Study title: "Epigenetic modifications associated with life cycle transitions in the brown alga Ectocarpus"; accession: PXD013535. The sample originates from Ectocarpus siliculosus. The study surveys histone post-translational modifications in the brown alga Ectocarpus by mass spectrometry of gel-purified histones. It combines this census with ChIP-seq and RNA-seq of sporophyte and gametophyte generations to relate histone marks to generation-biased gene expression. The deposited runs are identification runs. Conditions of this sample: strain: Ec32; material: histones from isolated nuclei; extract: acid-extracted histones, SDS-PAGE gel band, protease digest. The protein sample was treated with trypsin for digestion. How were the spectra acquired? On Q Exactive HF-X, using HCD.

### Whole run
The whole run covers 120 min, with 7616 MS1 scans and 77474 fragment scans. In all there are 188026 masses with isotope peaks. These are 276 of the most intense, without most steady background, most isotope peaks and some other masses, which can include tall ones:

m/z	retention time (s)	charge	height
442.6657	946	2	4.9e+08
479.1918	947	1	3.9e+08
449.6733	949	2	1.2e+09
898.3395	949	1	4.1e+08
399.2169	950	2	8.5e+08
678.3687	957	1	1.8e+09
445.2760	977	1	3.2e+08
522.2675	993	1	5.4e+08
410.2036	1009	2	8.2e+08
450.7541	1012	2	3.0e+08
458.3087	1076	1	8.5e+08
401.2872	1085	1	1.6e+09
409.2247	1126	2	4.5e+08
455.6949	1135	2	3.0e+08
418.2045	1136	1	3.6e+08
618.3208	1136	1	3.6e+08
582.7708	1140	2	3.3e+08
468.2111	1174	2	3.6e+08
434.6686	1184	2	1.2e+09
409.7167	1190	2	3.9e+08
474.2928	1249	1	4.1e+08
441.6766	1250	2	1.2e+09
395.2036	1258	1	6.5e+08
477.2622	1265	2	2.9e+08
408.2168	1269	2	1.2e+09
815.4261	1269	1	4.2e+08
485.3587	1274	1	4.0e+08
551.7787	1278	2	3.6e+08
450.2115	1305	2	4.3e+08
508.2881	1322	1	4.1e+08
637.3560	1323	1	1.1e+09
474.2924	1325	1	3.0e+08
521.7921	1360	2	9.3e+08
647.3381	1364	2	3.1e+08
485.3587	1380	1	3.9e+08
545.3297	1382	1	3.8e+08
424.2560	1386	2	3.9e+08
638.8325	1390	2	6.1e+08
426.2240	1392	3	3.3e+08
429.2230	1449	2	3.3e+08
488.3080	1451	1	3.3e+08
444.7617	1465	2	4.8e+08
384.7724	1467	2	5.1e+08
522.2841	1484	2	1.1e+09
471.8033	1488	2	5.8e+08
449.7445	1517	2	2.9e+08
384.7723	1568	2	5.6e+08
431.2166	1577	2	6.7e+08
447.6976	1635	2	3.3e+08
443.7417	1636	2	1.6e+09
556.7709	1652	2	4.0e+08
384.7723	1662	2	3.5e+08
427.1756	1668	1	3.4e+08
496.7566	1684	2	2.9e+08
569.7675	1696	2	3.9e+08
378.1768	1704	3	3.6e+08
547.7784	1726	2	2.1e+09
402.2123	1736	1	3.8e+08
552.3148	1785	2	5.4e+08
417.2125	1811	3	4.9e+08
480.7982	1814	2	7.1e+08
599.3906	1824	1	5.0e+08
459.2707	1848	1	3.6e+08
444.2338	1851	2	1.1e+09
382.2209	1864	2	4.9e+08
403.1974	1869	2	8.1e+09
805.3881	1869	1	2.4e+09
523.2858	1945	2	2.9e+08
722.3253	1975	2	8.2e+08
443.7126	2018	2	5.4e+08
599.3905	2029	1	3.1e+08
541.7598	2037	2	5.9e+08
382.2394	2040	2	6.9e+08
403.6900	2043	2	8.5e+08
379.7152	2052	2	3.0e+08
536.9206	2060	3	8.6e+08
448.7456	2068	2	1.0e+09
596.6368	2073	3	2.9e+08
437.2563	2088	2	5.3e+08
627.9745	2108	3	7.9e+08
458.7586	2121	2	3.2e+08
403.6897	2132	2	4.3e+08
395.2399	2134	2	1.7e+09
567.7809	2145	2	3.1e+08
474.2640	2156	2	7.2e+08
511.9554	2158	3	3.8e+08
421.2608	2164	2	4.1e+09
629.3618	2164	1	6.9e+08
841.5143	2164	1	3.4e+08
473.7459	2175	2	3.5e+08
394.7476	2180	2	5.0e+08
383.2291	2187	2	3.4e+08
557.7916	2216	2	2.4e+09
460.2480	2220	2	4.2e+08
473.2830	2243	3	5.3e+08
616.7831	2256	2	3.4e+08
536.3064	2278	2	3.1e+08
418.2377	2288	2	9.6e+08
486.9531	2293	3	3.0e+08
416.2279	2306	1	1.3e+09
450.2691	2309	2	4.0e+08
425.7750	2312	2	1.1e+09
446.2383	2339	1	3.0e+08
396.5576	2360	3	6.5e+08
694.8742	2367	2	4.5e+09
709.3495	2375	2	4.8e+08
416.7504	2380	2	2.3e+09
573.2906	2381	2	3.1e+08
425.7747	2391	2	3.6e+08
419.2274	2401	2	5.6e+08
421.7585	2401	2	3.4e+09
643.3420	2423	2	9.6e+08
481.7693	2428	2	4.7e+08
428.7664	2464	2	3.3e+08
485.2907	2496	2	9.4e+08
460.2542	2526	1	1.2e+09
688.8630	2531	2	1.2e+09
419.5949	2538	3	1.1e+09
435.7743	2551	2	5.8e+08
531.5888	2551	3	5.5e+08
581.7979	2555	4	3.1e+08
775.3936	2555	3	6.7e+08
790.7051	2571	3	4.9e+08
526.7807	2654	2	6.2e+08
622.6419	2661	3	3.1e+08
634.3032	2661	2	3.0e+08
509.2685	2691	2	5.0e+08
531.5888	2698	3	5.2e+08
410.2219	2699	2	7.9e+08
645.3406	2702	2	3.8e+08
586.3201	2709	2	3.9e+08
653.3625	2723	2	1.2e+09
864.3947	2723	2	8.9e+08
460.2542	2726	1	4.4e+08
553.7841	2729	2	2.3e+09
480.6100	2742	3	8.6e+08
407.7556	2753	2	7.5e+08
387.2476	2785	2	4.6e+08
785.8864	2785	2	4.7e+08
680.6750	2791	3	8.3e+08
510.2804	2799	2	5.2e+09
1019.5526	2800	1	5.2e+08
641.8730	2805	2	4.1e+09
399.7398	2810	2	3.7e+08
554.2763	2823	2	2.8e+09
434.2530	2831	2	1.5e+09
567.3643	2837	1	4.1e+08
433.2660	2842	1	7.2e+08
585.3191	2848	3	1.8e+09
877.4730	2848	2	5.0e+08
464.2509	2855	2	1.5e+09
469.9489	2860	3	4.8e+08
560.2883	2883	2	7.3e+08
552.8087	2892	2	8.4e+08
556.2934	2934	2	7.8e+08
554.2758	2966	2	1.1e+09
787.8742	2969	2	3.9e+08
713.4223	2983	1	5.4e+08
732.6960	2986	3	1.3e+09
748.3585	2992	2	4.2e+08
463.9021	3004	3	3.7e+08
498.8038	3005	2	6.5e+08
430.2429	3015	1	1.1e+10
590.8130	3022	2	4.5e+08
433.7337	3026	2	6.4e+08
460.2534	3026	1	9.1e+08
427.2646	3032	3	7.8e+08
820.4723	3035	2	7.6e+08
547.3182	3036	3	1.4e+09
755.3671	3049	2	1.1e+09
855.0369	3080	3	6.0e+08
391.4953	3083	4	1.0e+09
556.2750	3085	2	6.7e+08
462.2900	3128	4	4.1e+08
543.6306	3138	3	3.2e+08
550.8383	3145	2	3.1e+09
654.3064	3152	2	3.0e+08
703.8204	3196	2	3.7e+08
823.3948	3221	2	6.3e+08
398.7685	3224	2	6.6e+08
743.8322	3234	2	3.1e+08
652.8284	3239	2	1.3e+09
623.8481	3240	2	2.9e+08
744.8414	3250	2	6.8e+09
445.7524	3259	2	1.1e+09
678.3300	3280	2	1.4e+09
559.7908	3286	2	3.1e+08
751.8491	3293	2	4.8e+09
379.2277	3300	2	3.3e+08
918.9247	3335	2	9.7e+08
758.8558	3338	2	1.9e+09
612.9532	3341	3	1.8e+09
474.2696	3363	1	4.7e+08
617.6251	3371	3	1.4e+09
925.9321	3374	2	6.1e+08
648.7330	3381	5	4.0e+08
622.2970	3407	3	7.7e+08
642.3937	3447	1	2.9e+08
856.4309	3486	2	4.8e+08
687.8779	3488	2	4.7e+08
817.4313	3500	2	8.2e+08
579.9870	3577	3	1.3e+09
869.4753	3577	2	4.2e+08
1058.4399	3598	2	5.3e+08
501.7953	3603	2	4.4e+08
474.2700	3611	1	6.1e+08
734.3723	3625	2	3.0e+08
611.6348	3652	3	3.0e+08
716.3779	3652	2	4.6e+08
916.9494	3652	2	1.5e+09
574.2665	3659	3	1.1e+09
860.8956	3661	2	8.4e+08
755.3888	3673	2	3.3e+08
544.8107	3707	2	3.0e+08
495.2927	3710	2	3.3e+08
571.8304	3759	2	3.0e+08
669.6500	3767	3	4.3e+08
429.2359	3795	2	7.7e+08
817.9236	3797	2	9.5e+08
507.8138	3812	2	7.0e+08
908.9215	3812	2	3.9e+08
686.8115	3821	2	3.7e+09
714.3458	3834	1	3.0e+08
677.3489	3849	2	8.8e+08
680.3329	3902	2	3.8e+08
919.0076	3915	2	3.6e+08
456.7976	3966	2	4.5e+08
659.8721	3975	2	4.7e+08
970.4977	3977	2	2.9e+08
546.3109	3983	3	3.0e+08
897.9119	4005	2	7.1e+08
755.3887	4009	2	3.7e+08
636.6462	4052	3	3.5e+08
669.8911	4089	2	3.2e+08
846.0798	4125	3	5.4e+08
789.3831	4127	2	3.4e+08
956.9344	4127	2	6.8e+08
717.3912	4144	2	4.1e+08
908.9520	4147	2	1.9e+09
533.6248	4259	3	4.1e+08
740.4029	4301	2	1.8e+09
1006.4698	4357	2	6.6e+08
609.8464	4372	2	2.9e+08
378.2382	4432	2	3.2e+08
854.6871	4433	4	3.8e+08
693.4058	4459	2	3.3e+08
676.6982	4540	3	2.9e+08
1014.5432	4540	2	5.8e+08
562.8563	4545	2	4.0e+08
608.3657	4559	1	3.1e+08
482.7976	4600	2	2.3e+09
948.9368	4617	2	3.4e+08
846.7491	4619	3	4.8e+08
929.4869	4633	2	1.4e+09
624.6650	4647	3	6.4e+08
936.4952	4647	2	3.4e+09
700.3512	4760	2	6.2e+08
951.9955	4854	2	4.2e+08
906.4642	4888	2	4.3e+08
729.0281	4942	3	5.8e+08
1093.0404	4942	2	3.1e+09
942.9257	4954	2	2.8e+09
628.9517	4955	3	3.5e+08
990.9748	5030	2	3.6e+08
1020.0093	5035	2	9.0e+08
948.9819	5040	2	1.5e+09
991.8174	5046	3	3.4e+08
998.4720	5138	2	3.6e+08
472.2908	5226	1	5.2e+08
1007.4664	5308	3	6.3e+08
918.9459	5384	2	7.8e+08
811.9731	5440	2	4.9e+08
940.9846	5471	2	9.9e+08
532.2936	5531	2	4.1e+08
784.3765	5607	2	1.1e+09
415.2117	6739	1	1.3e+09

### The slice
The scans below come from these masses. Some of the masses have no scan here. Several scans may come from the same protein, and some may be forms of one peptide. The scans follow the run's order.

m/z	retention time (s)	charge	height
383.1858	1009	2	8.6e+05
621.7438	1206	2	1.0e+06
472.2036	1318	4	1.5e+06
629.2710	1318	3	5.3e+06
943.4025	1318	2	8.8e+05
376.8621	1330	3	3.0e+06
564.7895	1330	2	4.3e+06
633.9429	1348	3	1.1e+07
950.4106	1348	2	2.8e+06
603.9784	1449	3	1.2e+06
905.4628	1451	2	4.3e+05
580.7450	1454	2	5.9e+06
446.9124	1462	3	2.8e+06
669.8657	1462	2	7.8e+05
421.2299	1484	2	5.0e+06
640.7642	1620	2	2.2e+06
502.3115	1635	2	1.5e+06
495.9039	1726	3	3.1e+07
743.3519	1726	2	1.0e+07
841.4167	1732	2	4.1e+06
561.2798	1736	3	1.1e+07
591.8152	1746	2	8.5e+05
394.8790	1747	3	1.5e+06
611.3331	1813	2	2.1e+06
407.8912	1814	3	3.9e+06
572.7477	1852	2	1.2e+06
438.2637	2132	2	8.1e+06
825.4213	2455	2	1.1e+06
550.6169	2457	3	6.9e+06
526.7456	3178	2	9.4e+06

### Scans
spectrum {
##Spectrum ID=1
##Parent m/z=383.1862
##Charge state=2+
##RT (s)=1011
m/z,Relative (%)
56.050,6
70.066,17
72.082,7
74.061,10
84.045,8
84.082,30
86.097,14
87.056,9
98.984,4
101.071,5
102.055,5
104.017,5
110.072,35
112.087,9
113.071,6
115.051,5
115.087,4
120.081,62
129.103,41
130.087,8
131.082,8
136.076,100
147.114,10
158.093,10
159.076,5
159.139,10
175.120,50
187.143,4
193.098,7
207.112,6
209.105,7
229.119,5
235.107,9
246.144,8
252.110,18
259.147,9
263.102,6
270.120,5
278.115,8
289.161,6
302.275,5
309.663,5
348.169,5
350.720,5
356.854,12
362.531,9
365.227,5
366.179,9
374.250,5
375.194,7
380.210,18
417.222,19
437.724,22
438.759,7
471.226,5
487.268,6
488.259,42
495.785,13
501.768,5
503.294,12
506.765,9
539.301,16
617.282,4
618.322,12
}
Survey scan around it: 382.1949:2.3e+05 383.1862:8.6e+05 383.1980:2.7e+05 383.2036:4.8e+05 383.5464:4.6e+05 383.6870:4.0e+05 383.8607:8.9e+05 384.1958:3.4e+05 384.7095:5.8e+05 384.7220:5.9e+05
Fragment assignments: imm(Y) = 136.08 | y1 = 175.12 | y4 = 488.26 | y3 = 417.22 | y1-NH3 = 158.09 | a2 = 87.06 | imm(R-NH3) = 112.09 | imm(Q-NH3) = 84.05 | b3 = 278.12 | y2 = 289.16 | b2 = 115.05 | imm(Q) = 101.07
Suggested sequence: GGYAQNR
Assignment confidence: 0.95
Protein: RRM domain-containing protein (Esi_0012_0180, D8LDM1)

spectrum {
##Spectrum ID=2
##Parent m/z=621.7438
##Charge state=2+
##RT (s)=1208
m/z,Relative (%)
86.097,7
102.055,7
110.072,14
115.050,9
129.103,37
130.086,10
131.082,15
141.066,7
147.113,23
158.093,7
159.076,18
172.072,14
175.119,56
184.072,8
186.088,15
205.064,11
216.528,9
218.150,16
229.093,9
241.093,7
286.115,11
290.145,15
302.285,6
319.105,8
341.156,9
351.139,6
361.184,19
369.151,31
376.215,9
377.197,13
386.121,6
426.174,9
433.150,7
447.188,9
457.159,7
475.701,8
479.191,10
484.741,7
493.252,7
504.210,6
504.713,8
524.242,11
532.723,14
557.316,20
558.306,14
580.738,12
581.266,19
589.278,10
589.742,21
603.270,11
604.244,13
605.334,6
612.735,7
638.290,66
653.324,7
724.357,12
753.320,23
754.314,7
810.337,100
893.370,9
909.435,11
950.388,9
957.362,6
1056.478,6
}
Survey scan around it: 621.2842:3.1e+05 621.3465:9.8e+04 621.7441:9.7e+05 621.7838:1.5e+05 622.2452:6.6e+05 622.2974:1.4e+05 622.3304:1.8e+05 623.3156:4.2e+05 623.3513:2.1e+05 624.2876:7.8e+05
Fragment assignments: y8 = 810.34 | y6 = 638.29 | y1 = 175.12 | b6-CH4SO = 369.15 | y7 = 753.32 | parent-CH4SO(2+) = 589.74 | y3 = 361.18 | y5 = 581.27 | y2 = 290.15 | b3 = 172.07 | GM(ox) internal = 205.06 | y4 = 524.24 | b5 = 286.12 | y9(2+) = 479.19 | b7-CH4SO = 426.17 | b2 = 115.05 | y9-CH4SO(2+) = 447.19 | b4 = 229.09 | y9-CH4SO = 893.37 | GGGM(ox) internal = 319.11 | b6 = 433.15 | y1-NH3 = 158.09 | parent-H2O(2+) = 612.74
Suggested sequence: GGGGGM(ox)GDGGYADR
Assignment confidence: 0.99
Protein: RRM domain-containing protein (Esi_0012_0180, D8LDM1)

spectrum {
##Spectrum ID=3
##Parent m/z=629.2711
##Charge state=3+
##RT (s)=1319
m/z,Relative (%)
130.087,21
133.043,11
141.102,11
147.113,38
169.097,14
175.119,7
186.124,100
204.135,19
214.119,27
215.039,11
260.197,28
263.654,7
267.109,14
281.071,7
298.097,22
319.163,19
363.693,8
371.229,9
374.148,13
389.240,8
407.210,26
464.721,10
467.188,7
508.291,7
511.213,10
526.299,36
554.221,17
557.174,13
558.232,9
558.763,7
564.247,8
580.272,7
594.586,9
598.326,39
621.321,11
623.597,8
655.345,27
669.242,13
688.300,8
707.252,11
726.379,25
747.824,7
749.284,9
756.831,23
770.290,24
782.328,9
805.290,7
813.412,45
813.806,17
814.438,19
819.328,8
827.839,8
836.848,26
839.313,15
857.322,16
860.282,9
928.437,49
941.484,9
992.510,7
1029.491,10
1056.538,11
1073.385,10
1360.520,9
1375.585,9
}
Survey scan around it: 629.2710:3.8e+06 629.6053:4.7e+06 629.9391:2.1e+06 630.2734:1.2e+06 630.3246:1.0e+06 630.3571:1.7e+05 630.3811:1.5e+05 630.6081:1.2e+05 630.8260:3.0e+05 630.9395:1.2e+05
Fragment assignments: a2 = 186.12 | y8 = 928.44 | y7 = 813.41 | y1 = 147.11 | y4 = 526.30 | y2 = 260.20 | y5 = 655.35 | b2 = 214.12 | y7(2+) = 407.21 | y15(2+) = 836.85 | y6 = 726.38 | b7 = 770.29 | y14(2+) = 756.83 | C(cam)H internal = 298.10 | y1-NH3 = 130.09 | b15(2+) = 813.81 | b8 = 857.32 | b8-H2O = 839.31 | EH internal = 267.11 | b3 = 374.15 | imm(C(cam)) = 133.04 | b10 = 1073.39 | b4 = 511.21 | y8(2+) = 464.72 | y9 = 1029.49 | b13 = 1360.52 | y15(3+) = 558.23 | b14(2+) = 749.28 | y13 = 1375.59 | y3-H2O = 371.23 | parent-NH3(3+) = 623.60 | y15-H2O(2+) = 827.84 | y3 = 389.24 | y13(2+) = 688.30 | y6(2+) = 363.69 | AEHE internal = 467.19 | b15-NH3(2+) = 805.29 | y10(2+) = 558.76 | y4-H2O = 508.29 | y14-H2O(2+) = 747.82 | y4(2+) = 263.65
Suggested sequence: NVC(cam)HGSDSTDSAEHEIK
Assignment confidence: 0.99
Protein: nucleoside-diphosphate kinase (Esi_0039_0135, D7G016)

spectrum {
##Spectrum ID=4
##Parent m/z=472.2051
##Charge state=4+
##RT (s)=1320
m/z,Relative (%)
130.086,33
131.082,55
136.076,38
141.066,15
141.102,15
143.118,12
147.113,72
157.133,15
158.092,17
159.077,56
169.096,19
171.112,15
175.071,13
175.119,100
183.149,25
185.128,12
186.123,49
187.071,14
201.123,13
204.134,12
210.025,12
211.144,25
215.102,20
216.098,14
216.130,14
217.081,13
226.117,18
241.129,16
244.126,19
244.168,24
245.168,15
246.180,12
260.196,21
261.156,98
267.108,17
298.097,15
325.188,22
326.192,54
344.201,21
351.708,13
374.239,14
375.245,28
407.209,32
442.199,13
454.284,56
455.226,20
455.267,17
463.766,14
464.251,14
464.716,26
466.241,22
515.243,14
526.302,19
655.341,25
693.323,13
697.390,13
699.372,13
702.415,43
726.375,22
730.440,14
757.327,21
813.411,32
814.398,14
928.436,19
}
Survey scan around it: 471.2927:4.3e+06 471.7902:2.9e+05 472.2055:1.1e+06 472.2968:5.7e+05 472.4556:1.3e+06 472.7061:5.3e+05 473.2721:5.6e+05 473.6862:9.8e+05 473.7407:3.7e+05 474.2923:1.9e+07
Same neutral mass as scan 3, in a different charge state and at about the same time. Shared peaks include scan 3's y2, y4, y5, y6, y7, y7(2+), y8 and y8(2+).
Fragment assignments: y1 = 147.11 | a2 = 186.12 | y1-NH3 = 130.09 | y7(2+) = 407.21 | y7 = 813.41 | y8(2+) = 464.72 | y5 = 655.34 | y6 = 726.38 | y2 = 260.20 | y8 = 928.44 | y4 = 526.30 | y9(2+) = 515.24
Suggested sequence: NVC(cam)HGSDSTDSAEHEIK
Assignment confidence: 0.99
Protein: nucleoside-diphosphate kinase (Esi_0039_0135, D7G016)

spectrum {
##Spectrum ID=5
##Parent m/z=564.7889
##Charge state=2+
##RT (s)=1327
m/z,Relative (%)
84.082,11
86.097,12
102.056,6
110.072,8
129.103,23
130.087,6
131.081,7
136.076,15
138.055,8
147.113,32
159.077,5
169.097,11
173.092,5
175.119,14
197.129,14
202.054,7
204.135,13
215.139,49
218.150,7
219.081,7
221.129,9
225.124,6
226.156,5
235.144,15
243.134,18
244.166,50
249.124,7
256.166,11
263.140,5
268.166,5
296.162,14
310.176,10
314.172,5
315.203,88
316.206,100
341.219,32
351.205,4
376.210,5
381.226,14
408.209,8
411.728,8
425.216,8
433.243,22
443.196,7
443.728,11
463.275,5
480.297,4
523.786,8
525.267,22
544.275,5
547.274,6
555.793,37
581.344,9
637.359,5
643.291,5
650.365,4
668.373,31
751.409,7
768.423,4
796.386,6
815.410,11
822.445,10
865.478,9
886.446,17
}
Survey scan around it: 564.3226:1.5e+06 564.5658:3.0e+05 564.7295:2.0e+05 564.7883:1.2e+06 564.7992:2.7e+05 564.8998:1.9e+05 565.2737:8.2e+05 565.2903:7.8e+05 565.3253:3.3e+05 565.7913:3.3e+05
Fragment assignments: y2 = 244.17 | a2 = 215.14 | y1 = 147.11 | y6 = 668.37 | y1-H2O = 129.10 | b2 = 243.13 | y8 = 886.45 | b3-H2O = 296.16 | y3 = 381.23 | imm(L/I) = 86.10 | imm(K-NH3) = 84.08 | y8(2+) = 443.73 | y7 = 815.41 | y8-CH4SO = 822.45 | y5 = 581.34 | imm(H) = 110.07 | STVH internal = 425.22 | y8-CH4SO(2+) = 411.73 | y7(2+) = 408.21 | b4-H2O = 443.20 | y7-CH4SO = 751.41 | y1-NH3 = 130.09 | b2-H2O = 225.12 | a1 = 102.06 | y2-H2O = 226.16 | b3 = 314.17 | y7-CH4SO(2+) = 376.21 | y4 = 480.30 | y6-H2O = 650.37
Suggested sequence: ELAM(ox)STVHPK
Assignment confidence: 0.99
Protein: RRM domain-containing protein (Esi_0012_0180, D8LDM1)
Probably co-isolated: YVPPSKDPPK/2 at m/z 564.31, with b2 = 263.14 | y3 = 341.22 | b5 = 544.28 | y7 = 768.42 | y8 = 865.48

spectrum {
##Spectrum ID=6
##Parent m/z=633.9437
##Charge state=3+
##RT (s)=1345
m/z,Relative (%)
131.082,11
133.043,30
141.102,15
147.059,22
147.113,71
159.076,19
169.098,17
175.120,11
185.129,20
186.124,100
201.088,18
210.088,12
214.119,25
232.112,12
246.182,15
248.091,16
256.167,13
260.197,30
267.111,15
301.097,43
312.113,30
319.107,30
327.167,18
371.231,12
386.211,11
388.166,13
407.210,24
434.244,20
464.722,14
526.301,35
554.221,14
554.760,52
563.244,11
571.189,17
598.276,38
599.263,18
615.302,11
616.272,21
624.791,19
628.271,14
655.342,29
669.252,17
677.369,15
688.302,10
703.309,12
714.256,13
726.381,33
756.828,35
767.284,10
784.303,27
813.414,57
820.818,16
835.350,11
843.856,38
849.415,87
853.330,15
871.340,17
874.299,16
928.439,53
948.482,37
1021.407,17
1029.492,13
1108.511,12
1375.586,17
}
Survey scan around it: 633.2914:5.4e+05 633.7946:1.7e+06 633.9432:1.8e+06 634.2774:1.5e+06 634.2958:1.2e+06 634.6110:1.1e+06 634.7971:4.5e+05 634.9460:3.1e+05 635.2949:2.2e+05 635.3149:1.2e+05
Against scan 3, this peptide measures about 14.02 Da heavier. The peaks in common include scan 3's y7, y7(2+), y8, y8(2+), y9, y13, y13(2+) and y14(2+). Moved by the same mass, divided by the ion's charge: that scan's b3 to 388.17, b7 to 784.30, b8 to 871.34, b15(2+) to 820.82, y15(2+) to 843.86.
Fragment assignments: a2 = 186.12 | y1 = 147.11 | y7 = 813.41 | y8 = 928.44 | y15(2+) = 843.86 | y14(2+) = 756.83 | y4 = 526.30 | y6 = 726.38 | y2 = 260.20 | C(pam)H internal = 312.11 | y5 = 655.34 | b7 = 784.30 | b2 = 214.12 | y7(2+) = 407.21 | y11(2+) = 616.27 | SA internal = 159.08 | AE internal = 201.09 | y13 = 1375.59 | b8 = 871.34 | b15(2+) = 820.82 | b8-H2O = 853.33 | EH internal = 267.11 | y8(2+) = 464.72 | parent-NH3(3+) = 628.27 | b3 = 388.17 | y9 = 1029.49 | y3-H2O = 371.23 | y15-NH3(2+) = 835.35 | SA-CO internal = 131.08 | y13(2+) = 688.30 | b7-NH3 = 767.28
Suggested sequence: NVC(pam)HGSDSTDSAEHEIK
Assignment confidence: 0.90
Protein: nucleoside-diphosphate kinase (Esi_0039_0135, D7G016)

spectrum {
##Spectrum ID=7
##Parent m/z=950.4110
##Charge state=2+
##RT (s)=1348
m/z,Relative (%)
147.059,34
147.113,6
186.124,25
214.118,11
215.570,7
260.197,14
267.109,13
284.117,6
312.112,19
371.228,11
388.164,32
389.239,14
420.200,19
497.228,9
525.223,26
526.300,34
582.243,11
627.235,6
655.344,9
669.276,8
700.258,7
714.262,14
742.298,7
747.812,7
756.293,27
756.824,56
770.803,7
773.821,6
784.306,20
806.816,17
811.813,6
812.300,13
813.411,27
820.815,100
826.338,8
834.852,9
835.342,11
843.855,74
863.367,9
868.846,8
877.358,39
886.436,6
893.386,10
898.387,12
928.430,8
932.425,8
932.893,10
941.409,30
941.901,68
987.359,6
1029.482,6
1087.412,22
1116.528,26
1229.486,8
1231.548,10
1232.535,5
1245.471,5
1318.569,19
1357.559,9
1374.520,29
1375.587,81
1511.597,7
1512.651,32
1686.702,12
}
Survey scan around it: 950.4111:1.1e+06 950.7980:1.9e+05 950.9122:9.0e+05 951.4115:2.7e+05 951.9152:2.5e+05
The same neutral mass as scan 6, at another charge and at about the same time. Shared peaks include scan 6's y4, y5, y7, y8, y9, y13, y14(2+) and y15(2+).
Fragment assignments: b15(2+) = 820.82 | y13 = 1375.59 | y15(2+) = 843.86 | parent-NH3(2+) = 941.90 | y14(2+) = 756.82 | b16(2+) = 877.36 | y4 = 526.30 | b3 = 388.16 | y14 = 1512.65 | parent-H2O(2+) = 941.41 | b13 = 1374.52 | y7 = 813.41 | b14(2+) = 756.29 | b4 = 525.22 | y10 = 1116.53 | a2 = 186.12 | b10 = 1087.41 | b7 = 784.31 | C(pam)H internal = 312.11 | y12 = 1318.57 | y3 = 389.24 | y2 = 260.20 | b15-NH3(2+) = 812.30 | EH internal = 267.11 | y15 = 1686.70 | b5 = 582.24 | y15-NH3(2+) = 835.34 | b2 = 214.12 | y3-H2O = 371.23 | y11 = 1231.55 | y16(2+) = 893.39 | a4 = 497.23 | y5 = 655.34 | y15-H2O(2+) = 834.85 | y8 = 928.43 | b6 = 669.28 | b16-NH3(2+) = 868.85 | b14 = 1511.60 | y9 = 1029.48 | b15-H2O(2+) = 811.81 | y1 = 147.11 | C(pam)H-CO internal = 284.12 | b12 = 1245.47
Suggested sequence: NVC(pam)HGSDSTDSAEHEIK
Assignment confidence: 0.90
Protein: nucleoside-diphosphate kinase (Esi_0039_0135, D7G016)

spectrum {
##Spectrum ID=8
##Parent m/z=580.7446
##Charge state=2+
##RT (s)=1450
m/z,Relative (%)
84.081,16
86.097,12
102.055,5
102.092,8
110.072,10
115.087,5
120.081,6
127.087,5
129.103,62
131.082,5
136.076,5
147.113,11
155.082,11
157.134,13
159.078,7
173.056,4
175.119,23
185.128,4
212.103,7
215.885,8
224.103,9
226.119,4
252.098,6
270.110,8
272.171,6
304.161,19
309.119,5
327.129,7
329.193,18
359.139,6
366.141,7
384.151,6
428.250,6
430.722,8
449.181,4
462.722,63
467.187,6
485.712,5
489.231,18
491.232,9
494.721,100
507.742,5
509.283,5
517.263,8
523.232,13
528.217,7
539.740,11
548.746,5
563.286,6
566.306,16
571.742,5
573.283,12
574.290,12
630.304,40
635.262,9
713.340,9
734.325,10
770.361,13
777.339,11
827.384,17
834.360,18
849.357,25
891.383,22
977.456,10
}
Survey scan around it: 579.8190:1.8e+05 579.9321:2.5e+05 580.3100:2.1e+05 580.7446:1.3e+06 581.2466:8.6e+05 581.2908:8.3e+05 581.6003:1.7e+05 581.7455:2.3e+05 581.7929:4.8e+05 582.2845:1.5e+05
Fragment assignments: y10(2+) = 494.72 | y10-CH4SO(2+) = 462.72 | y6 = 630.30 | y1 = 175.12 | y9 = 891.38 | y3 = 329.19 | y8 = 834.36 | y9-CH4SO = 827.38 | y6-CH4SO = 566.31 | y11(2+) = 523.23 | y8-CH4SO = 770.36 | y5 = 573.28 | y7 = 777.34 | y11-CH4SO(2+) = 491.23 | y7-CH4SO = 713.34 | b3 = 270.11 | GPG internal = 212.10 | b5-H2O = 366.14 | b4 = 327.13 | b6-CH4SO = 467.19 | y2 = 272.17 | b3-H2O = 252.10 | b5 = 384.15 | PGGM(ox) internal = 359.14 | parent-H2O(2+) = 571.74 | parent-CH4SO(2+) = 548.75 | b4-H2O = 309.12 | y5-CH4SO = 509.28 | b2 = 173.06
Suggested sequence: DGPGGM(ox)GPM(ox)GPR
Assignment confidence: 0.99
Protein: RRM domain-containing protein (Esi_0012_0180, D8LDM1)

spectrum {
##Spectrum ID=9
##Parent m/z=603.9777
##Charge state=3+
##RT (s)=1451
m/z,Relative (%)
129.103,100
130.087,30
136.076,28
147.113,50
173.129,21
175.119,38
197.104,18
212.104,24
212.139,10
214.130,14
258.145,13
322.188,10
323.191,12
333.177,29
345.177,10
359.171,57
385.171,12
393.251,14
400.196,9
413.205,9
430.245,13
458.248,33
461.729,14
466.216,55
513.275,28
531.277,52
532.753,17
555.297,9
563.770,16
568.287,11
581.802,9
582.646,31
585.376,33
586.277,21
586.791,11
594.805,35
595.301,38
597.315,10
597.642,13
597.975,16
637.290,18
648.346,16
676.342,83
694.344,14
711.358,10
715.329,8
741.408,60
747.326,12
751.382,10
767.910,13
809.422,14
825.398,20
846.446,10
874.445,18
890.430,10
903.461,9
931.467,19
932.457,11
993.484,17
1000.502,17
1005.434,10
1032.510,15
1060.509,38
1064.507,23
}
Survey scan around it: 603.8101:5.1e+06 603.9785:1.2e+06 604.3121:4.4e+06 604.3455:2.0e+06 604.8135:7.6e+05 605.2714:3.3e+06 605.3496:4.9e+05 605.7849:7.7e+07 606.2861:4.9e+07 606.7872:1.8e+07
Fragment assignments: y1 = 175.12 | parent-CH4SO(3+) = 582.65 | y10 = 1064.51 | y10(2+) = 532.75 | y10-CH4SO = 1000.50 | parent-H2O(3+) = 597.98 | y15(2+) = 767.91 | y14(2+) = 711.36 | y7 = 751.38 | b2-CH4SO = 212.14 | y9-CH4SO = 903.46
Suggested sequence: KM(ox)LGATKPSESAM(ox)GTIR
Assignment confidence: 0.90
Protein: nucleoside-diphosphate kinase (Esi_0039_0135, D7G016)

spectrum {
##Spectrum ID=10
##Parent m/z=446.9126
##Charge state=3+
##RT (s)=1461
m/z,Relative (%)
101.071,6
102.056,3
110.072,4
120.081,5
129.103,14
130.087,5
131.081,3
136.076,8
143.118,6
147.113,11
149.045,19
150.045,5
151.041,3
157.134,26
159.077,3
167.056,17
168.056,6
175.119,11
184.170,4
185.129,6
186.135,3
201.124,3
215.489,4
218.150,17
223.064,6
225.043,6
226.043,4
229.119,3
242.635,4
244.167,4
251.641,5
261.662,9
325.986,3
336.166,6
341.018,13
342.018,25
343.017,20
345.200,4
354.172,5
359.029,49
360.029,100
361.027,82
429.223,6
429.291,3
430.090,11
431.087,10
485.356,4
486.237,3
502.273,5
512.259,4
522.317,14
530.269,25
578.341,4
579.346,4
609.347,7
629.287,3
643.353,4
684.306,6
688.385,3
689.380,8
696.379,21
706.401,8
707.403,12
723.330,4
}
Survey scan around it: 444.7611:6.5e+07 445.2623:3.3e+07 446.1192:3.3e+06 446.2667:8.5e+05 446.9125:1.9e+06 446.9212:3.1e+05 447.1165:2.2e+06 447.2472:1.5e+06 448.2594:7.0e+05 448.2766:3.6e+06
Fragment assignments: b5 = 530.27 | y6 = 696.38 | y4 = 522.32 | y1 = 175.12 | y4(2+) = 261.66 | y5 = 609.35 | b4 = 429.22 | a5 = 502.27 | b5-H2O = 512.26 | imm(H) = 110.07 | b6 = 643.35
Suggested sequence: RTGNTLSSPLHR
Assignment confidence: 0.90
Protein: RRM domain-containing protein (Esi_0012_0180, D8LDM1)

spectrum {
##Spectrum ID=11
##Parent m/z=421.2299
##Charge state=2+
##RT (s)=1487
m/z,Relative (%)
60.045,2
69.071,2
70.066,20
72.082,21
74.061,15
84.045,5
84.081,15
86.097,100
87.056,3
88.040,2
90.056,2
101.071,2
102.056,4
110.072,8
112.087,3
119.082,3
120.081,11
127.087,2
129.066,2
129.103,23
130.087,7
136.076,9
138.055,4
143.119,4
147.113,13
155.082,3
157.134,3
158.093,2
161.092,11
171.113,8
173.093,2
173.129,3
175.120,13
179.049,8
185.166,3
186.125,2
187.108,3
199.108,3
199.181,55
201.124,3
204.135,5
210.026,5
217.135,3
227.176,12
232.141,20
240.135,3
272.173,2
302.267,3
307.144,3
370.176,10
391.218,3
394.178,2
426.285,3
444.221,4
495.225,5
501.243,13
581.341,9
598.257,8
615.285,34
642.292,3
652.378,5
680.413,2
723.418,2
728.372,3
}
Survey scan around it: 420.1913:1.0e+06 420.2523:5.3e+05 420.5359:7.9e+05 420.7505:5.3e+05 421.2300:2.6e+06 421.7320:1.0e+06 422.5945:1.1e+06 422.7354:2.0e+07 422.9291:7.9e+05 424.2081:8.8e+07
Fragment assignments: imm(L/I) = 86.10 | a2 = 199.18 | y6 = 615.29 | imm(P) = 70.07 | y2 = 232.14 | y1 = 175.12 | y5 = 501.24 | b2 = 227.18 | y6-NH3 = 598.26 | y4 = 444.22 | GP internal = 155.08 | imm(N) = 87.06 | imm(R-NH3) = 112.09 | y7 = 728.37 | y1-NH3 = 158.09 | imm(D) = 88.04 | GP-CO internal = 127.09
Suggested sequence: IINGPDGR
Assignment confidence: 0.99
Protein: RRM domain-containing protein (Esi_0012_0180, D8LDM1)

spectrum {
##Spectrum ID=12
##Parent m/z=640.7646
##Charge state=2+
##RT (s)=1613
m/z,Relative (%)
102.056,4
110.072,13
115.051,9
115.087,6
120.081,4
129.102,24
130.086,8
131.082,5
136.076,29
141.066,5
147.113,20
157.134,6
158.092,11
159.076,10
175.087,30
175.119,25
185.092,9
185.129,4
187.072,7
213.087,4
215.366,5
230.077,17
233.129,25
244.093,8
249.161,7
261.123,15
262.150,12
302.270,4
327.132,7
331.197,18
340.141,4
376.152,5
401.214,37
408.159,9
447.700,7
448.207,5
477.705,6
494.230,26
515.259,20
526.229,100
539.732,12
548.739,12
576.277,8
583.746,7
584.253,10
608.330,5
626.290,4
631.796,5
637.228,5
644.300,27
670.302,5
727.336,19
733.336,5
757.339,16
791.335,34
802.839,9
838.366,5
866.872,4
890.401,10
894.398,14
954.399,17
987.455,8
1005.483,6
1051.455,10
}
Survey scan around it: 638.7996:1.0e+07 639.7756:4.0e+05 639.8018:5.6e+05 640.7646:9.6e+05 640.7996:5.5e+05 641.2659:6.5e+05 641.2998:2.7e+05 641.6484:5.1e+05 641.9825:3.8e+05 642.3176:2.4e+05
Fragment assignments: y8(2+) = 526.23 | y3 = 401.21 | y6 = 791.34 | imm(Y) = 136.08 | y5 = 644.30 | y8-CH4SO(2+) = 494.23 | y1 = 175.12 | PY-CO internal = 233.13 | y4 = 515.26 | y6-CH4SO = 727.34 | b3 = 230.08 | y7 = 954.40 | PY internal = 261.12 | y1-NH3 = 158.09 | y8 = 1051.46 | y7-CH4SO = 890.40 | y9(2+)+i = 584.25 | b2 = 115.05 | DP-CO internal = 185.09 | PYM(ox) internal = 408.16 | y8-CH4SO = 987.46 | EN internal = 244.09 | b4 = 327.13 | y9(2+) = 583.75 | y7(2+) = 477.71 | DPY internal = 376.15 | b6 = 637.23 | imm(E) = 102.06 | DP internal = 213.09 | y5-H2O = 626.29
Suggested sequence: GGDPYM(ox)ENPER
Assignment confidence: 0.99
Protein: RRM domain-containing protein (Esi_0012_0180, D8LDM1)

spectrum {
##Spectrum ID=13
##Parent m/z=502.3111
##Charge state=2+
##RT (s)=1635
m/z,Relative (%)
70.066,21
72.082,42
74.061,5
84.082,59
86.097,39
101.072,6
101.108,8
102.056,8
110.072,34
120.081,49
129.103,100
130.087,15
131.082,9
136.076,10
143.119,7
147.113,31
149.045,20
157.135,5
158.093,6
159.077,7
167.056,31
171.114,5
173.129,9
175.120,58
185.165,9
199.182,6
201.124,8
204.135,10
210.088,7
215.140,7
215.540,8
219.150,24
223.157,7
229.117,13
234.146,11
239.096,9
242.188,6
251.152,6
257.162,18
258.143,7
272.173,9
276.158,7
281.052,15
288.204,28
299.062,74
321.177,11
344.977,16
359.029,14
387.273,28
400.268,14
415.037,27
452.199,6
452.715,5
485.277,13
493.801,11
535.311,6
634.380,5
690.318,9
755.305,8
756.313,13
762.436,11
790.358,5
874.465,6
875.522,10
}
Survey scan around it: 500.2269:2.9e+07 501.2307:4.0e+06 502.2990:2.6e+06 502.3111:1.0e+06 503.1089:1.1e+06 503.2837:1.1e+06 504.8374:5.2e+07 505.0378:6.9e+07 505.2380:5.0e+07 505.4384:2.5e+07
Fragment assignments: y1-H2O = 129.10 | imm(K-NH3) = 84.08 | imm(V) = 72.08 | imm(L/I) = 86.10 | y1 = 147.11 | y1-NH3 = 130.09 | parent-NH3(2+) = 493.80 | y2 = 234.15 | y7 = 762.44 | y3 = 321.18 | y8 = 875.52 | a1 = 101.11 | b2 = 242.19 | y5 = 535.31 | imm(Q) = 101.07 | imm(T) = 74.06 | y6 = 634.38
Suggested sequence: KLQVTISSK
Assignment confidence: 0.99
Protein: RRM domain-containing protein (Esi_0012_0180, D8LDM1)

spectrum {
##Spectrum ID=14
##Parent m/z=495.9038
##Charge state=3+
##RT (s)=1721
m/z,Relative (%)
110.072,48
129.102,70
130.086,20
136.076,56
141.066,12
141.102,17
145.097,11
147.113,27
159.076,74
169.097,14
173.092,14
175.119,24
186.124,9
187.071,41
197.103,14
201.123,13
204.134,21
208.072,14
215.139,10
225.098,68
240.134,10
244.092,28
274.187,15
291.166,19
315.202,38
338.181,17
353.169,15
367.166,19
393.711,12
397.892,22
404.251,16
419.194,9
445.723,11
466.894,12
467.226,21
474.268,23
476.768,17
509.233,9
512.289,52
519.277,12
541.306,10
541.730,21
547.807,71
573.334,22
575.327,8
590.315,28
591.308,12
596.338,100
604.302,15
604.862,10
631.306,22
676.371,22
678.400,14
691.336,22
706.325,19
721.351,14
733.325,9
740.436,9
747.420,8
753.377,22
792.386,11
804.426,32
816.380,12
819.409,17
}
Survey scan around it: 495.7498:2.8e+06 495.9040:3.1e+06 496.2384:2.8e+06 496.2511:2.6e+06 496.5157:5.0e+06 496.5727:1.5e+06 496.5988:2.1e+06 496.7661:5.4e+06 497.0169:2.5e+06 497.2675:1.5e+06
Fragment assignments: y1-H2O = 129.10 | b2 = 225.10 | imm(Y) = 136.08 | imm(H) = 110.07 | y6 = 590.32 | y1 = 147.11 | y11(2+) = 631.31 | y7 = 753.38 | b9(2+) = 541.73 | y2 = 204.13 | b4 = 467.23 | y1-NH3 = 130.09 | y3 = 291.17 | b6(2+) = 367.17 | b3 = 338.18 | y4 = 404.25 | a2 = 197.10 | y5 = 519.28 | y12(3+) = 466.89 | y8(2+) = 445.72 | b6 = 733.33 | y2-H2O = 186.12 | HLEE internal = 509.23
Suggested sequence: SHLEEHYADLSGK
Assignment confidence: 0.99
Protein: nucleoside-diphosphate kinase (Esi_0039_0135, D7G016)

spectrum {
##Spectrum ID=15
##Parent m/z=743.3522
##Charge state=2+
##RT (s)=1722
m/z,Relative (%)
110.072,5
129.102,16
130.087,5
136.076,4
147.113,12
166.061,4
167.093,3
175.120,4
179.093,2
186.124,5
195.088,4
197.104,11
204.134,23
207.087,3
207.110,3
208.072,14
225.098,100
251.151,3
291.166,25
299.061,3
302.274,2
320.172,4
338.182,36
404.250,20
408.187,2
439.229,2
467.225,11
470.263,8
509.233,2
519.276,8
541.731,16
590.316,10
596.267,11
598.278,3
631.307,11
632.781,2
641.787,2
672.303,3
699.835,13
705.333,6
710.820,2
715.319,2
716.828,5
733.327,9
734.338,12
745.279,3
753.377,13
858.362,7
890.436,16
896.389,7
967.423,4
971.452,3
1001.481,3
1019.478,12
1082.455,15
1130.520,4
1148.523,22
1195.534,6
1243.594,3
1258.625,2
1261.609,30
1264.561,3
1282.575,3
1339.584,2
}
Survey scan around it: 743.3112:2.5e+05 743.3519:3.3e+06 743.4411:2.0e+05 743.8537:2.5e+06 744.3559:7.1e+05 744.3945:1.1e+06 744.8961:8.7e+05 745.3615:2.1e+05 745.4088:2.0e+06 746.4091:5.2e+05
Same neutral mass as scan 14, in a different charge state and at about the same time. The peaks in common include that scan's y1, y2, y3, y4, y5, y6, y7 and y11(2+).
Fragment assignments: b2 = 225.10 | b3 = 338.18 | y11 = 1261.61 | y3 = 291.17 | y2 = 204.13 | y10 = 1148.52 | y4 = 404.25 | y1-H2O = 129.10 | b9(2+) = 541.73 | y8 = 890.44 | b9 = 1082.46 | y7 = 753.38 | y12(2+) = 699.84 | y9 = 1019.48 | y1 = 147.11 | b4 = 467.23 | a2 = 197.10 | b5 = 596.27 | y11(2+) = 631.31 | y6 = 590.32 | b6 = 733.33 | y5 = 519.28 | b7 = 896.39 | a6 = 705.33 | b10 = 1195.53 | y1-NH3 = 130.09 | imm(H) = 110.07 | y2-H2O = 186.12 | imm(Y) = 136.08 | b8 = 967.42 | y10-H2O = 1130.52 | b3-H2O = 320.17 | b11 = 1282.58 | y11-H2O = 1243.59 | b10(2+) = 598.28 | b11-H2O = 1264.56 | HL internal = 251.15 | b2-H2O = 207.09 | b12 = 1339.58 | HLEE internal = 509.23 | b6-H2O = 715.32 | b11-H2O(2+) = 632.78 | a4 = 439.23 | b11(2+) = 641.79
Suggested sequence: SHLEEHYADLSGK
Assignment confidence: 0.99
Protein: nucleoside-diphosphate kinase (Esi_0039_0135, D7G016)

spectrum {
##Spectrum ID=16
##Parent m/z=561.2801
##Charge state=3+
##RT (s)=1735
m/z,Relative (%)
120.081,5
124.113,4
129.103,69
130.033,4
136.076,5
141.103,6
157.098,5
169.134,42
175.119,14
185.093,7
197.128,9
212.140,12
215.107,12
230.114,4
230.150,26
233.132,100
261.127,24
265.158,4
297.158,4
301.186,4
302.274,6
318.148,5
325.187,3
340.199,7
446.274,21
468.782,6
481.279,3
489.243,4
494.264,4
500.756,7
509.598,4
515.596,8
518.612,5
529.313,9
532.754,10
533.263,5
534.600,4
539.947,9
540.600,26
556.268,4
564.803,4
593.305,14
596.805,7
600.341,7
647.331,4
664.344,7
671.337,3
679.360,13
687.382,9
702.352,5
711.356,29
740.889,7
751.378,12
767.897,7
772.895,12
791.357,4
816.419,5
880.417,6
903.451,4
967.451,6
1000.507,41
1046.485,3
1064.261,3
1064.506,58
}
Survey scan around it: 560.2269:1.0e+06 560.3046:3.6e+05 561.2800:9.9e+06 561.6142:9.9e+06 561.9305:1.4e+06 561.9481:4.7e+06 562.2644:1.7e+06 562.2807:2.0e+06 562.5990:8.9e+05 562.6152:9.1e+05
Compared with scan 9, this peptide measures about 128.09 Da lighter. Recurring here: scan 9's y1, y7, y10, y10(2+), y14(2+) and y15(2+).
Fragment assignments: a2 = 233.13 | y10 = 1064.51 | y10-CH4SO = 1000.51 | y14(2+) = 711.36 | TK internal = 230.15 | b2 = 261.13 | y4 = 446.27 | y1 = 175.12 | y5 = 593.31 | y14-CH4SO(2+) = 679.36 | y7 = 751.38 | TK-H2O internal = 212.14 | y10(2+) = 532.75 | y7-CH4SO = 687.38 | y5-CH4SO = 529.31 | parent-CH4SO(3+) = 539.95 | b2-CH4SO = 197.13 | y11(2+) = 596.81 | y6 = 664.34 | y15(2+) = 767.90 | PS internal = 185.09 | y10-CH4SO(2+) = 500.76 | y9 = 967.45 | y8 = 880.42 | PS-CO internal = 157.10 | b3 = 318.15 | y14-H2O(2+) = 702.35 | y8-CH4SO = 816.42 | y12(2+) = 647.33 | y5(2+) = 297.16 | ATK internal = 301.19 | y9-CH4SO = 903.45 | y11-CH4SO(2+) = 564.80 | GAT internal = 230.11 | y5-CH4SO(2+) = 265.16 | b4-CH4SO = 325.19 | y10-H2O = 1046.49
Suggested sequence: M(ox)LGATKPSESAM(ox)GTIR
Assignment confidence: 0.99
Protein: nucleoside-diphosphate kinase (Esi_0039_0135, D7G016)

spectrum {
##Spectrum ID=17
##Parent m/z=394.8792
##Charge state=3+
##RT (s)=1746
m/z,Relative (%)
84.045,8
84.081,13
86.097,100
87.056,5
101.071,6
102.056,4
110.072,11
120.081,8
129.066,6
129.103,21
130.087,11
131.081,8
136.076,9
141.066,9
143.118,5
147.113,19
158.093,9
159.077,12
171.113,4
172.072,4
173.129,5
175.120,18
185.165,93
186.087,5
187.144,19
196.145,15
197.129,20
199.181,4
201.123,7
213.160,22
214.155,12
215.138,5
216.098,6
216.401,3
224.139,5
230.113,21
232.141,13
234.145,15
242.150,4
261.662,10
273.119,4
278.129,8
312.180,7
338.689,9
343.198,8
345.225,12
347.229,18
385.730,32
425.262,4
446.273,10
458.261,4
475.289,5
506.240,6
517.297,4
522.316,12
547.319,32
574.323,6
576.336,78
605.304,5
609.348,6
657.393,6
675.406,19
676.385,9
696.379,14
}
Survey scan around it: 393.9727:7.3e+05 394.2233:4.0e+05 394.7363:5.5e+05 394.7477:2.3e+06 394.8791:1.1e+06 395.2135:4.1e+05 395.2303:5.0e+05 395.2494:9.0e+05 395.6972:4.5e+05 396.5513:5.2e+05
Against scan 10, this peptide measures about 156.10 Da lighter. Recurring here: that scan's y1, y4, y4(2+), y5 and y6. Shifted by that mass: that scan's b4 to 273.12 (b3 here).
Fragment assignments: imm(L/I) = 86.10 | y1 = 175.12 | y6 = 696.38 | y4 = 522.32 | b2 = 159.08 | imm(H) = 110.07 | y4(2+) = 261.66 | y1-NH3 = 158.09 | b2-H2O = 141.07 | a2 = 131.08 | y2 = 312.18 | y5 = 609.35 | imm(N) = 87.06 | b3 = 273.12 | y3 = 425.26
Suggested sequence: TGNTLSSPLHR
Assignment confidence: 0.99
Protein: RRM domain-containing protein (Esi_0012_0180, D8LDM1)

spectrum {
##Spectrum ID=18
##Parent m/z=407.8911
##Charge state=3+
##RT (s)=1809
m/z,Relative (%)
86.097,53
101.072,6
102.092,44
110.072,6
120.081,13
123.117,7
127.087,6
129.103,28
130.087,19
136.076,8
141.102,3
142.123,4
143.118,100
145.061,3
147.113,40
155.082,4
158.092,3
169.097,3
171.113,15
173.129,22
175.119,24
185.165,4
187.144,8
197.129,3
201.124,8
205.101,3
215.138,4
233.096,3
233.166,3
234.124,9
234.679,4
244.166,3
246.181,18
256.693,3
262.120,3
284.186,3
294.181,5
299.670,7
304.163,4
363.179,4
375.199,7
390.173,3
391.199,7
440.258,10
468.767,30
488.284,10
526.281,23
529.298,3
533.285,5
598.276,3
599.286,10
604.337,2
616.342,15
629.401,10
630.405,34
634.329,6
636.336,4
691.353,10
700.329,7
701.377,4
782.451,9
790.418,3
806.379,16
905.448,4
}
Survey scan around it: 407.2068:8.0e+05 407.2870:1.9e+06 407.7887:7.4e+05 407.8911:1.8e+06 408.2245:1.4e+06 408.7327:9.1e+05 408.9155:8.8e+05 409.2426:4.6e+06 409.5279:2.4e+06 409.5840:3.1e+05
Fragment assignments: a2 = 143.12 | imm(L/I) = 86.10 | y1 = 147.11 | y9(2+) = 468.77 | y1-H2O = 129.10 | y10(2+) = 526.28 | y1-NH3 = 130.09 | y2 = 246.18 | b2 = 171.11 | y8(2+) = 440.26 | y7 = 782.45 | PPRPGE internal = 634.33 | GP-CO internal = 127.09 | GP internal = 155.08 | y5 = 529.30 | b8 = 790.42
Suggested sequence: GIDGPPRPGEVK
Assignment confidence: 0.99
Protein: RRM domain-containing protein (Esi_0012_0180, D8LDM1)

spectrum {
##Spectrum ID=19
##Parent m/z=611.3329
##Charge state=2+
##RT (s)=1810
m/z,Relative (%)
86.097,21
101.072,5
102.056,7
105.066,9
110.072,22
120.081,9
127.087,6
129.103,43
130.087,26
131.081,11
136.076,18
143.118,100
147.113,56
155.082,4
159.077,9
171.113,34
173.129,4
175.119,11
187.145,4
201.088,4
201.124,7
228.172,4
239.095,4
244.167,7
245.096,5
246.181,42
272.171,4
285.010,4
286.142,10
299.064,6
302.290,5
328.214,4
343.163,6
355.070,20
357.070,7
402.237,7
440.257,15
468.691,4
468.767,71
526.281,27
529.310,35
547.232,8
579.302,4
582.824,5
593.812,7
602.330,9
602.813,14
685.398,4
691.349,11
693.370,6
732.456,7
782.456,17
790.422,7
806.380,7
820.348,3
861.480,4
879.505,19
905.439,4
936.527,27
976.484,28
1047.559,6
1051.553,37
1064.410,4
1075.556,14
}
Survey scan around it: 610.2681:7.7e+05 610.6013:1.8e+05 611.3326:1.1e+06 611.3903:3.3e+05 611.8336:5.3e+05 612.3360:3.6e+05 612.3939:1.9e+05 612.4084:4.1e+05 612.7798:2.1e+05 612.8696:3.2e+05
The same neutral mass as scan 18, in a different charge state and at about the same time. Recurring here: that scan's b2, b8, y1, y2, y7, y8(2+), y9(2+) and y10(2+).
Fragment assignments: a2 = 143.12 | y9(2+) = 468.77 | y1 = 147.11 | y1-H2O = 129.10 | y2 = 246.18 | y10 = 1051.55 | b2 = 171.11 | b10 = 976.48 | y9 = 936.53 | y10(2+) = 526.28 | y1-NH3 = 130.09 | imm(L/I) = 86.10 | y8 = 879.51 | y7 = 782.46 | y8(2+) = 440.26 | b11 = 1075.56 | b3 = 286.14 | parent-H2O(2+) = 602.33 | imm(E) = 102.06 | b8 = 790.42 | a11 = 1047.56 | b7 = 693.37 | GP-CO internal = 127.09 | b4 = 343.16 | y11(2+) = 582.82 | GP internal = 155.08 | y6 = 685.40 | y2-H2O = 228.17
Suggested sequence: GIDGPPRPGEVK
Assignment confidence: 0.99
Protein: RRM domain-containing protein (Esi_0012_0180, D8LDM1)

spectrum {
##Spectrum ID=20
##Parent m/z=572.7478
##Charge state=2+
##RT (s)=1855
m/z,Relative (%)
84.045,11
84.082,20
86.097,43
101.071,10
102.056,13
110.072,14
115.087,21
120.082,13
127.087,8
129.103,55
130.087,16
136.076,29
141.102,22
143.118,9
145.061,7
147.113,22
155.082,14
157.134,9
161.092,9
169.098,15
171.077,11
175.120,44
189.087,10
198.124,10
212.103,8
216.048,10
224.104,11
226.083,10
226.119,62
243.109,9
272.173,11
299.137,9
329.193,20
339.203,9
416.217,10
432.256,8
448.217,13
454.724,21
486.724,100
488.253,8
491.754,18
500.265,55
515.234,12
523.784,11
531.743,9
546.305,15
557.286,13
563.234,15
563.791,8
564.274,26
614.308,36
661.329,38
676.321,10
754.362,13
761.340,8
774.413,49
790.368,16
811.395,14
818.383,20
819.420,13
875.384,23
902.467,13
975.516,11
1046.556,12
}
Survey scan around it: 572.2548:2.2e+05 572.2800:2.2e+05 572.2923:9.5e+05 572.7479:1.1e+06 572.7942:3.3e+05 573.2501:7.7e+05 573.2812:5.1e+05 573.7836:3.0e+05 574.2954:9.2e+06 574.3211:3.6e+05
Compared with scan 8, the neutral mass is about 15.99 Da lighter. The peaks in common include scan 8's y1, y2 and y3. Moved by the same mass, divided by the ion's charge: that scan's y5 to 557.29, y6 to 614.31, y7 to 761.34, y9 to 875.38, y10(2+) to 486.72.
Fragment assignments: y10(2+) = 486.72 | y1 = 175.12 | y6 = 614.31 | y9 = 875.38 | y10-CH4SO(2+) = 454.72 | y3 = 329.19 | y8-CH4SO = 754.36 | y5 = 557.29 | y11(2+) = 515.23 | y2 = 272.17 | y7 = 761.34 | GPG internal = 212.10 | a2 = 145.06
Suggested sequence: DGPGGM(ox)GPMGPR
Assignment confidence: 0.99
Protein: RRM domain-containing protein (Esi_0012_0180, D8LDM1)

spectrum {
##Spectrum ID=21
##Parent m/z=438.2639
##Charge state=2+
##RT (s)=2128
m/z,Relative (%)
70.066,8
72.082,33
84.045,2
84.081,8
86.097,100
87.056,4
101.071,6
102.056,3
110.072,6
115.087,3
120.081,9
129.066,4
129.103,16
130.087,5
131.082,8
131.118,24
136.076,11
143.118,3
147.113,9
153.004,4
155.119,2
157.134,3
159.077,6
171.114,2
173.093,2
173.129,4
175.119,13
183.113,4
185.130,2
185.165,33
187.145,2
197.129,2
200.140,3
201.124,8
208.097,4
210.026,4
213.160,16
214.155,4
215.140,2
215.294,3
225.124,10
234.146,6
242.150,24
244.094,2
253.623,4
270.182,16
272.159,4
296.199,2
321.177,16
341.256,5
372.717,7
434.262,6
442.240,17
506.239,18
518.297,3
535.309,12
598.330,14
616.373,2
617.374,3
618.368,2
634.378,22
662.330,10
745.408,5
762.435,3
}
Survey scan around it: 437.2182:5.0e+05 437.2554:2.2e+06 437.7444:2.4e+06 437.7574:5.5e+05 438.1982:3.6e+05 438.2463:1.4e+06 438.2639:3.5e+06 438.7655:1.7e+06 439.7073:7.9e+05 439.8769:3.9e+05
Against scan 13, this peptide measures about 128.09 Da lighter. The peaks in common include scan 13's y1, y2, y3, y5, y6 and y7.
Fragment assignments: imm(L/I) = 86.10 | imm(V) = 72.08 | b2 = 242.15 | y6 = 634.38 | y1-H2O = 129.10 | y3 = 321.18 | y5 = 535.31 | b2-NH3 = 225.12 | y1 = 147.11 | VT internal = 201.12 | imm(K-NH3) = 84.08 | y7-H2O(2+) = 372.72 | y2 = 234.15 | imm(Q) = 101.07 | y4 = 434.26 | y1-NH3 = 130.09 | y7-NH3 = 745.41 | VT-CO internal = 173.13 | a2 = 214.16 | VT-H2O internal = 183.11 | y7 = 762.44 | TI-CO internal = 187.15 | TI-H2O internal = 197.13 | imm(Q-NH3) = 84.05 | TI internal = 215.14 | y6-H2O = 616.37
Suggested sequence: LQVTISSK
Assignment confidence: 0.99
Protein: RRM domain-containing protein (Esi_0012_0180, D8LDM1)

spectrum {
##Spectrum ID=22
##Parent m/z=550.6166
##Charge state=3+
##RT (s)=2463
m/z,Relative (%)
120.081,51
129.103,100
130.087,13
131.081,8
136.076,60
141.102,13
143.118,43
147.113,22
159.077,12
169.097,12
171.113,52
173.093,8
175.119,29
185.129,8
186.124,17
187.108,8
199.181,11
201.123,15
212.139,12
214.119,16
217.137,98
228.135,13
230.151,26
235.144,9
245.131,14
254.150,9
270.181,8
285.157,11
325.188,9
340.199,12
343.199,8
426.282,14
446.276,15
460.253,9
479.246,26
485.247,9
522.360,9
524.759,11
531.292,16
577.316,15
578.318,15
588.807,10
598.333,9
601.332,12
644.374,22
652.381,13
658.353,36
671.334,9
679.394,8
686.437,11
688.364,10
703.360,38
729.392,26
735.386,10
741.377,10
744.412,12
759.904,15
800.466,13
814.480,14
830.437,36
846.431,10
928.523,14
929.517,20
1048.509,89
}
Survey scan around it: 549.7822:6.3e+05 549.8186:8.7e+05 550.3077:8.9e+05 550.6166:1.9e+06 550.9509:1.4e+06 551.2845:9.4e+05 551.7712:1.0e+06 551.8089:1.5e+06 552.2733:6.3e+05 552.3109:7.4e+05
Fragment assignments: a2 = 217.14 | y10 = 1048.51 | y14(2+) = 703.36 | y1 = 175.12 | y3-H2O(2+) = 186.12 | y15(2+) = 759.90 | y4 = 446.28 | y5 = 577.32 | b2 = 245.13 | y10(2+) = 524.76 | y11(2+) = 588.81 | y7 = 735.39 | LGAT internal = 343.20
Suggested sequence: MLGATKPSESAMGTIR
Assignment confidence: 0.99
Protein: nucleoside-diphosphate kinase (Esi_0039_0135, D7G016)

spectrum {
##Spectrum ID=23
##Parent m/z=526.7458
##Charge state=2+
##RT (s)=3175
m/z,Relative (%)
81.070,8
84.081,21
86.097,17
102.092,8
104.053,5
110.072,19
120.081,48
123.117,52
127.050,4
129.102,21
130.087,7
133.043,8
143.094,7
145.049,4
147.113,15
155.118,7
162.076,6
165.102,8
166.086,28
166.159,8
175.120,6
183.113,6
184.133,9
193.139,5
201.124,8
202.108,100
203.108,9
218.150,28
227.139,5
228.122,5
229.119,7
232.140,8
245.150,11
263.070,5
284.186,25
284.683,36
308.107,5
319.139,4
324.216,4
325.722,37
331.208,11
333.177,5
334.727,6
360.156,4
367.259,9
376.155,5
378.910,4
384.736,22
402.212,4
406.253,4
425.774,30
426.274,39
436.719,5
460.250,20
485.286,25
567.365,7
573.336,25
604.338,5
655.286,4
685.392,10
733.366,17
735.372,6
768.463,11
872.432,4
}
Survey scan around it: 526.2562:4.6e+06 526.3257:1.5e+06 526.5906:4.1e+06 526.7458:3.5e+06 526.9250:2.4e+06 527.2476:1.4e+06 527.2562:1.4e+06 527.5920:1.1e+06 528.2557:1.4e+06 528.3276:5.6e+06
Fragment assignments: no assignments
Suggested sequence: unidentified

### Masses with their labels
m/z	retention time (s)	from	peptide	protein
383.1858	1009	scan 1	GGYAQNR	RRM domain-containing protein (D8LDM1)
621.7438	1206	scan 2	GGGGGM(ox)GDGGYADR	RRM domain-containing protein (D8LDM1)
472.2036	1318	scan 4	NVC(cam)HGSDSTDSAEHEIK	nucleoside-diphosphate kinase (D7G016)
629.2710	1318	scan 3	NVC(cam)HGSDSTDSAEHEIK	nucleoside-diphosphate kinase (D7G016)
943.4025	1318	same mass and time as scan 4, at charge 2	NVC(cam)HGSDSTDSAEHEIK	nucleoside-diphosphate kinase (D7G016)
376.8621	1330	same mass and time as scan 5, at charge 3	ELAM(ox)STVHPK	RRM domain-containing protein (D8LDM1)
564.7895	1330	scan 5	ELAM(ox)STVHPK	RRM domain-containing protein (D8LDM1)
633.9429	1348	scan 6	NVC(pam)HGSDSTDSAEHEIK	nucleoside-diphosphate kinase (D7G016)
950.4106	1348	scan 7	NVC(pam)HGSDSTDSAEHEIK	nucleoside-diphosphate kinase (D7G016)
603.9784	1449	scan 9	KM(ox)LGATKPSESAM(ox)GTIR	nucleoside-diphosphate kinase (D7G016)
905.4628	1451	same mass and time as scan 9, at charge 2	KM(ox)LGATKPSESAM(ox)GTIR	nucleoside-diphosphate kinase (D7G016)
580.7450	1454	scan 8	DGPGGM(ox)GPM(ox)GPR	RRM domain-containing protein (D8LDM1)
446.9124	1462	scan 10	RTGNTLSSPLHR	RRM domain-containing protein (D8LDM1)
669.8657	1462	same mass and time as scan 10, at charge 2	RTGNTLSSPLHR	RRM domain-containing protein (D8LDM1)
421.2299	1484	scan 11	IINGPDGR	RRM domain-containing protein (D8LDM1)
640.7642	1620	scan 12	GGDPYM(ox)ENPER	RRM domain-containing protein (D8LDM1)
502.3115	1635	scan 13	KLQVTISSK	RRM domain-containing protein (D8LDM1)
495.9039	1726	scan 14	SHLEEHYADLSGK	nucleoside-diphosphate kinase (D7G016)
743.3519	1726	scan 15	SHLEEHYADLSGK	nucleoside-diphosphate kinase (D7G016)
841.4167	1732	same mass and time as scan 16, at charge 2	M(ox)LGATKPSESAM(ox)GTIR	nucleoside-diphosphate kinase (D7G016)
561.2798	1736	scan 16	M(ox)LGATKPSESAM(ox)GTIR	nucleoside-diphosphate kinase (D7G016)
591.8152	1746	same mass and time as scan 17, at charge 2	TGNTLSSPLHR	RRM domain-containing protein (D8LDM1)
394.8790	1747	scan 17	TGNTLSSPLHR	RRM domain-containing protein (D8LDM1)
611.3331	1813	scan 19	GIDGPPRPGEVK	RRM domain-containing protein (D8LDM1)
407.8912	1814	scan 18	GIDGPPRPGEVK	RRM domain-containing protein (D8LDM1)
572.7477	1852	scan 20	DGPGGM(ox)GPMGPR	RRM domain-containing protein (D8LDM1)
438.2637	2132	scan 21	LQVTISSK	RRM domain-containing protein (D8LDM1)
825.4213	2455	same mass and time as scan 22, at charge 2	MLGATKPSESAMGTIR	nucleoside-diphosphate kinase (D7G016)
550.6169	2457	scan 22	MLGATKPSESAMGTIR	nucleoside-diphosphate kinase (D7G016)
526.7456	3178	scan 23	unlabelled	-

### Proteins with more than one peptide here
- Scans 1, 2, 5, 8, 10, 11, 12, 13, 17, 18, 19, 20 and 21: 11 peptides of RRM domain-containing protein (Esi_0012_0180, D8LDM1). These scans cover residues 32-55, 85-92, 123-131, 137-146, 431-442, 492-502, 572-585 and 664-670 of its 1023 residues.
- Scans 3, 4, 6, 7, 9, 14, 15, 16 and 22: 4 peptides of nucleoside-diphosphate kinase (Esi_0039_0135, D7G016). These scans cover residues 37-49, 80-96 and 106-122 of its 143 residues.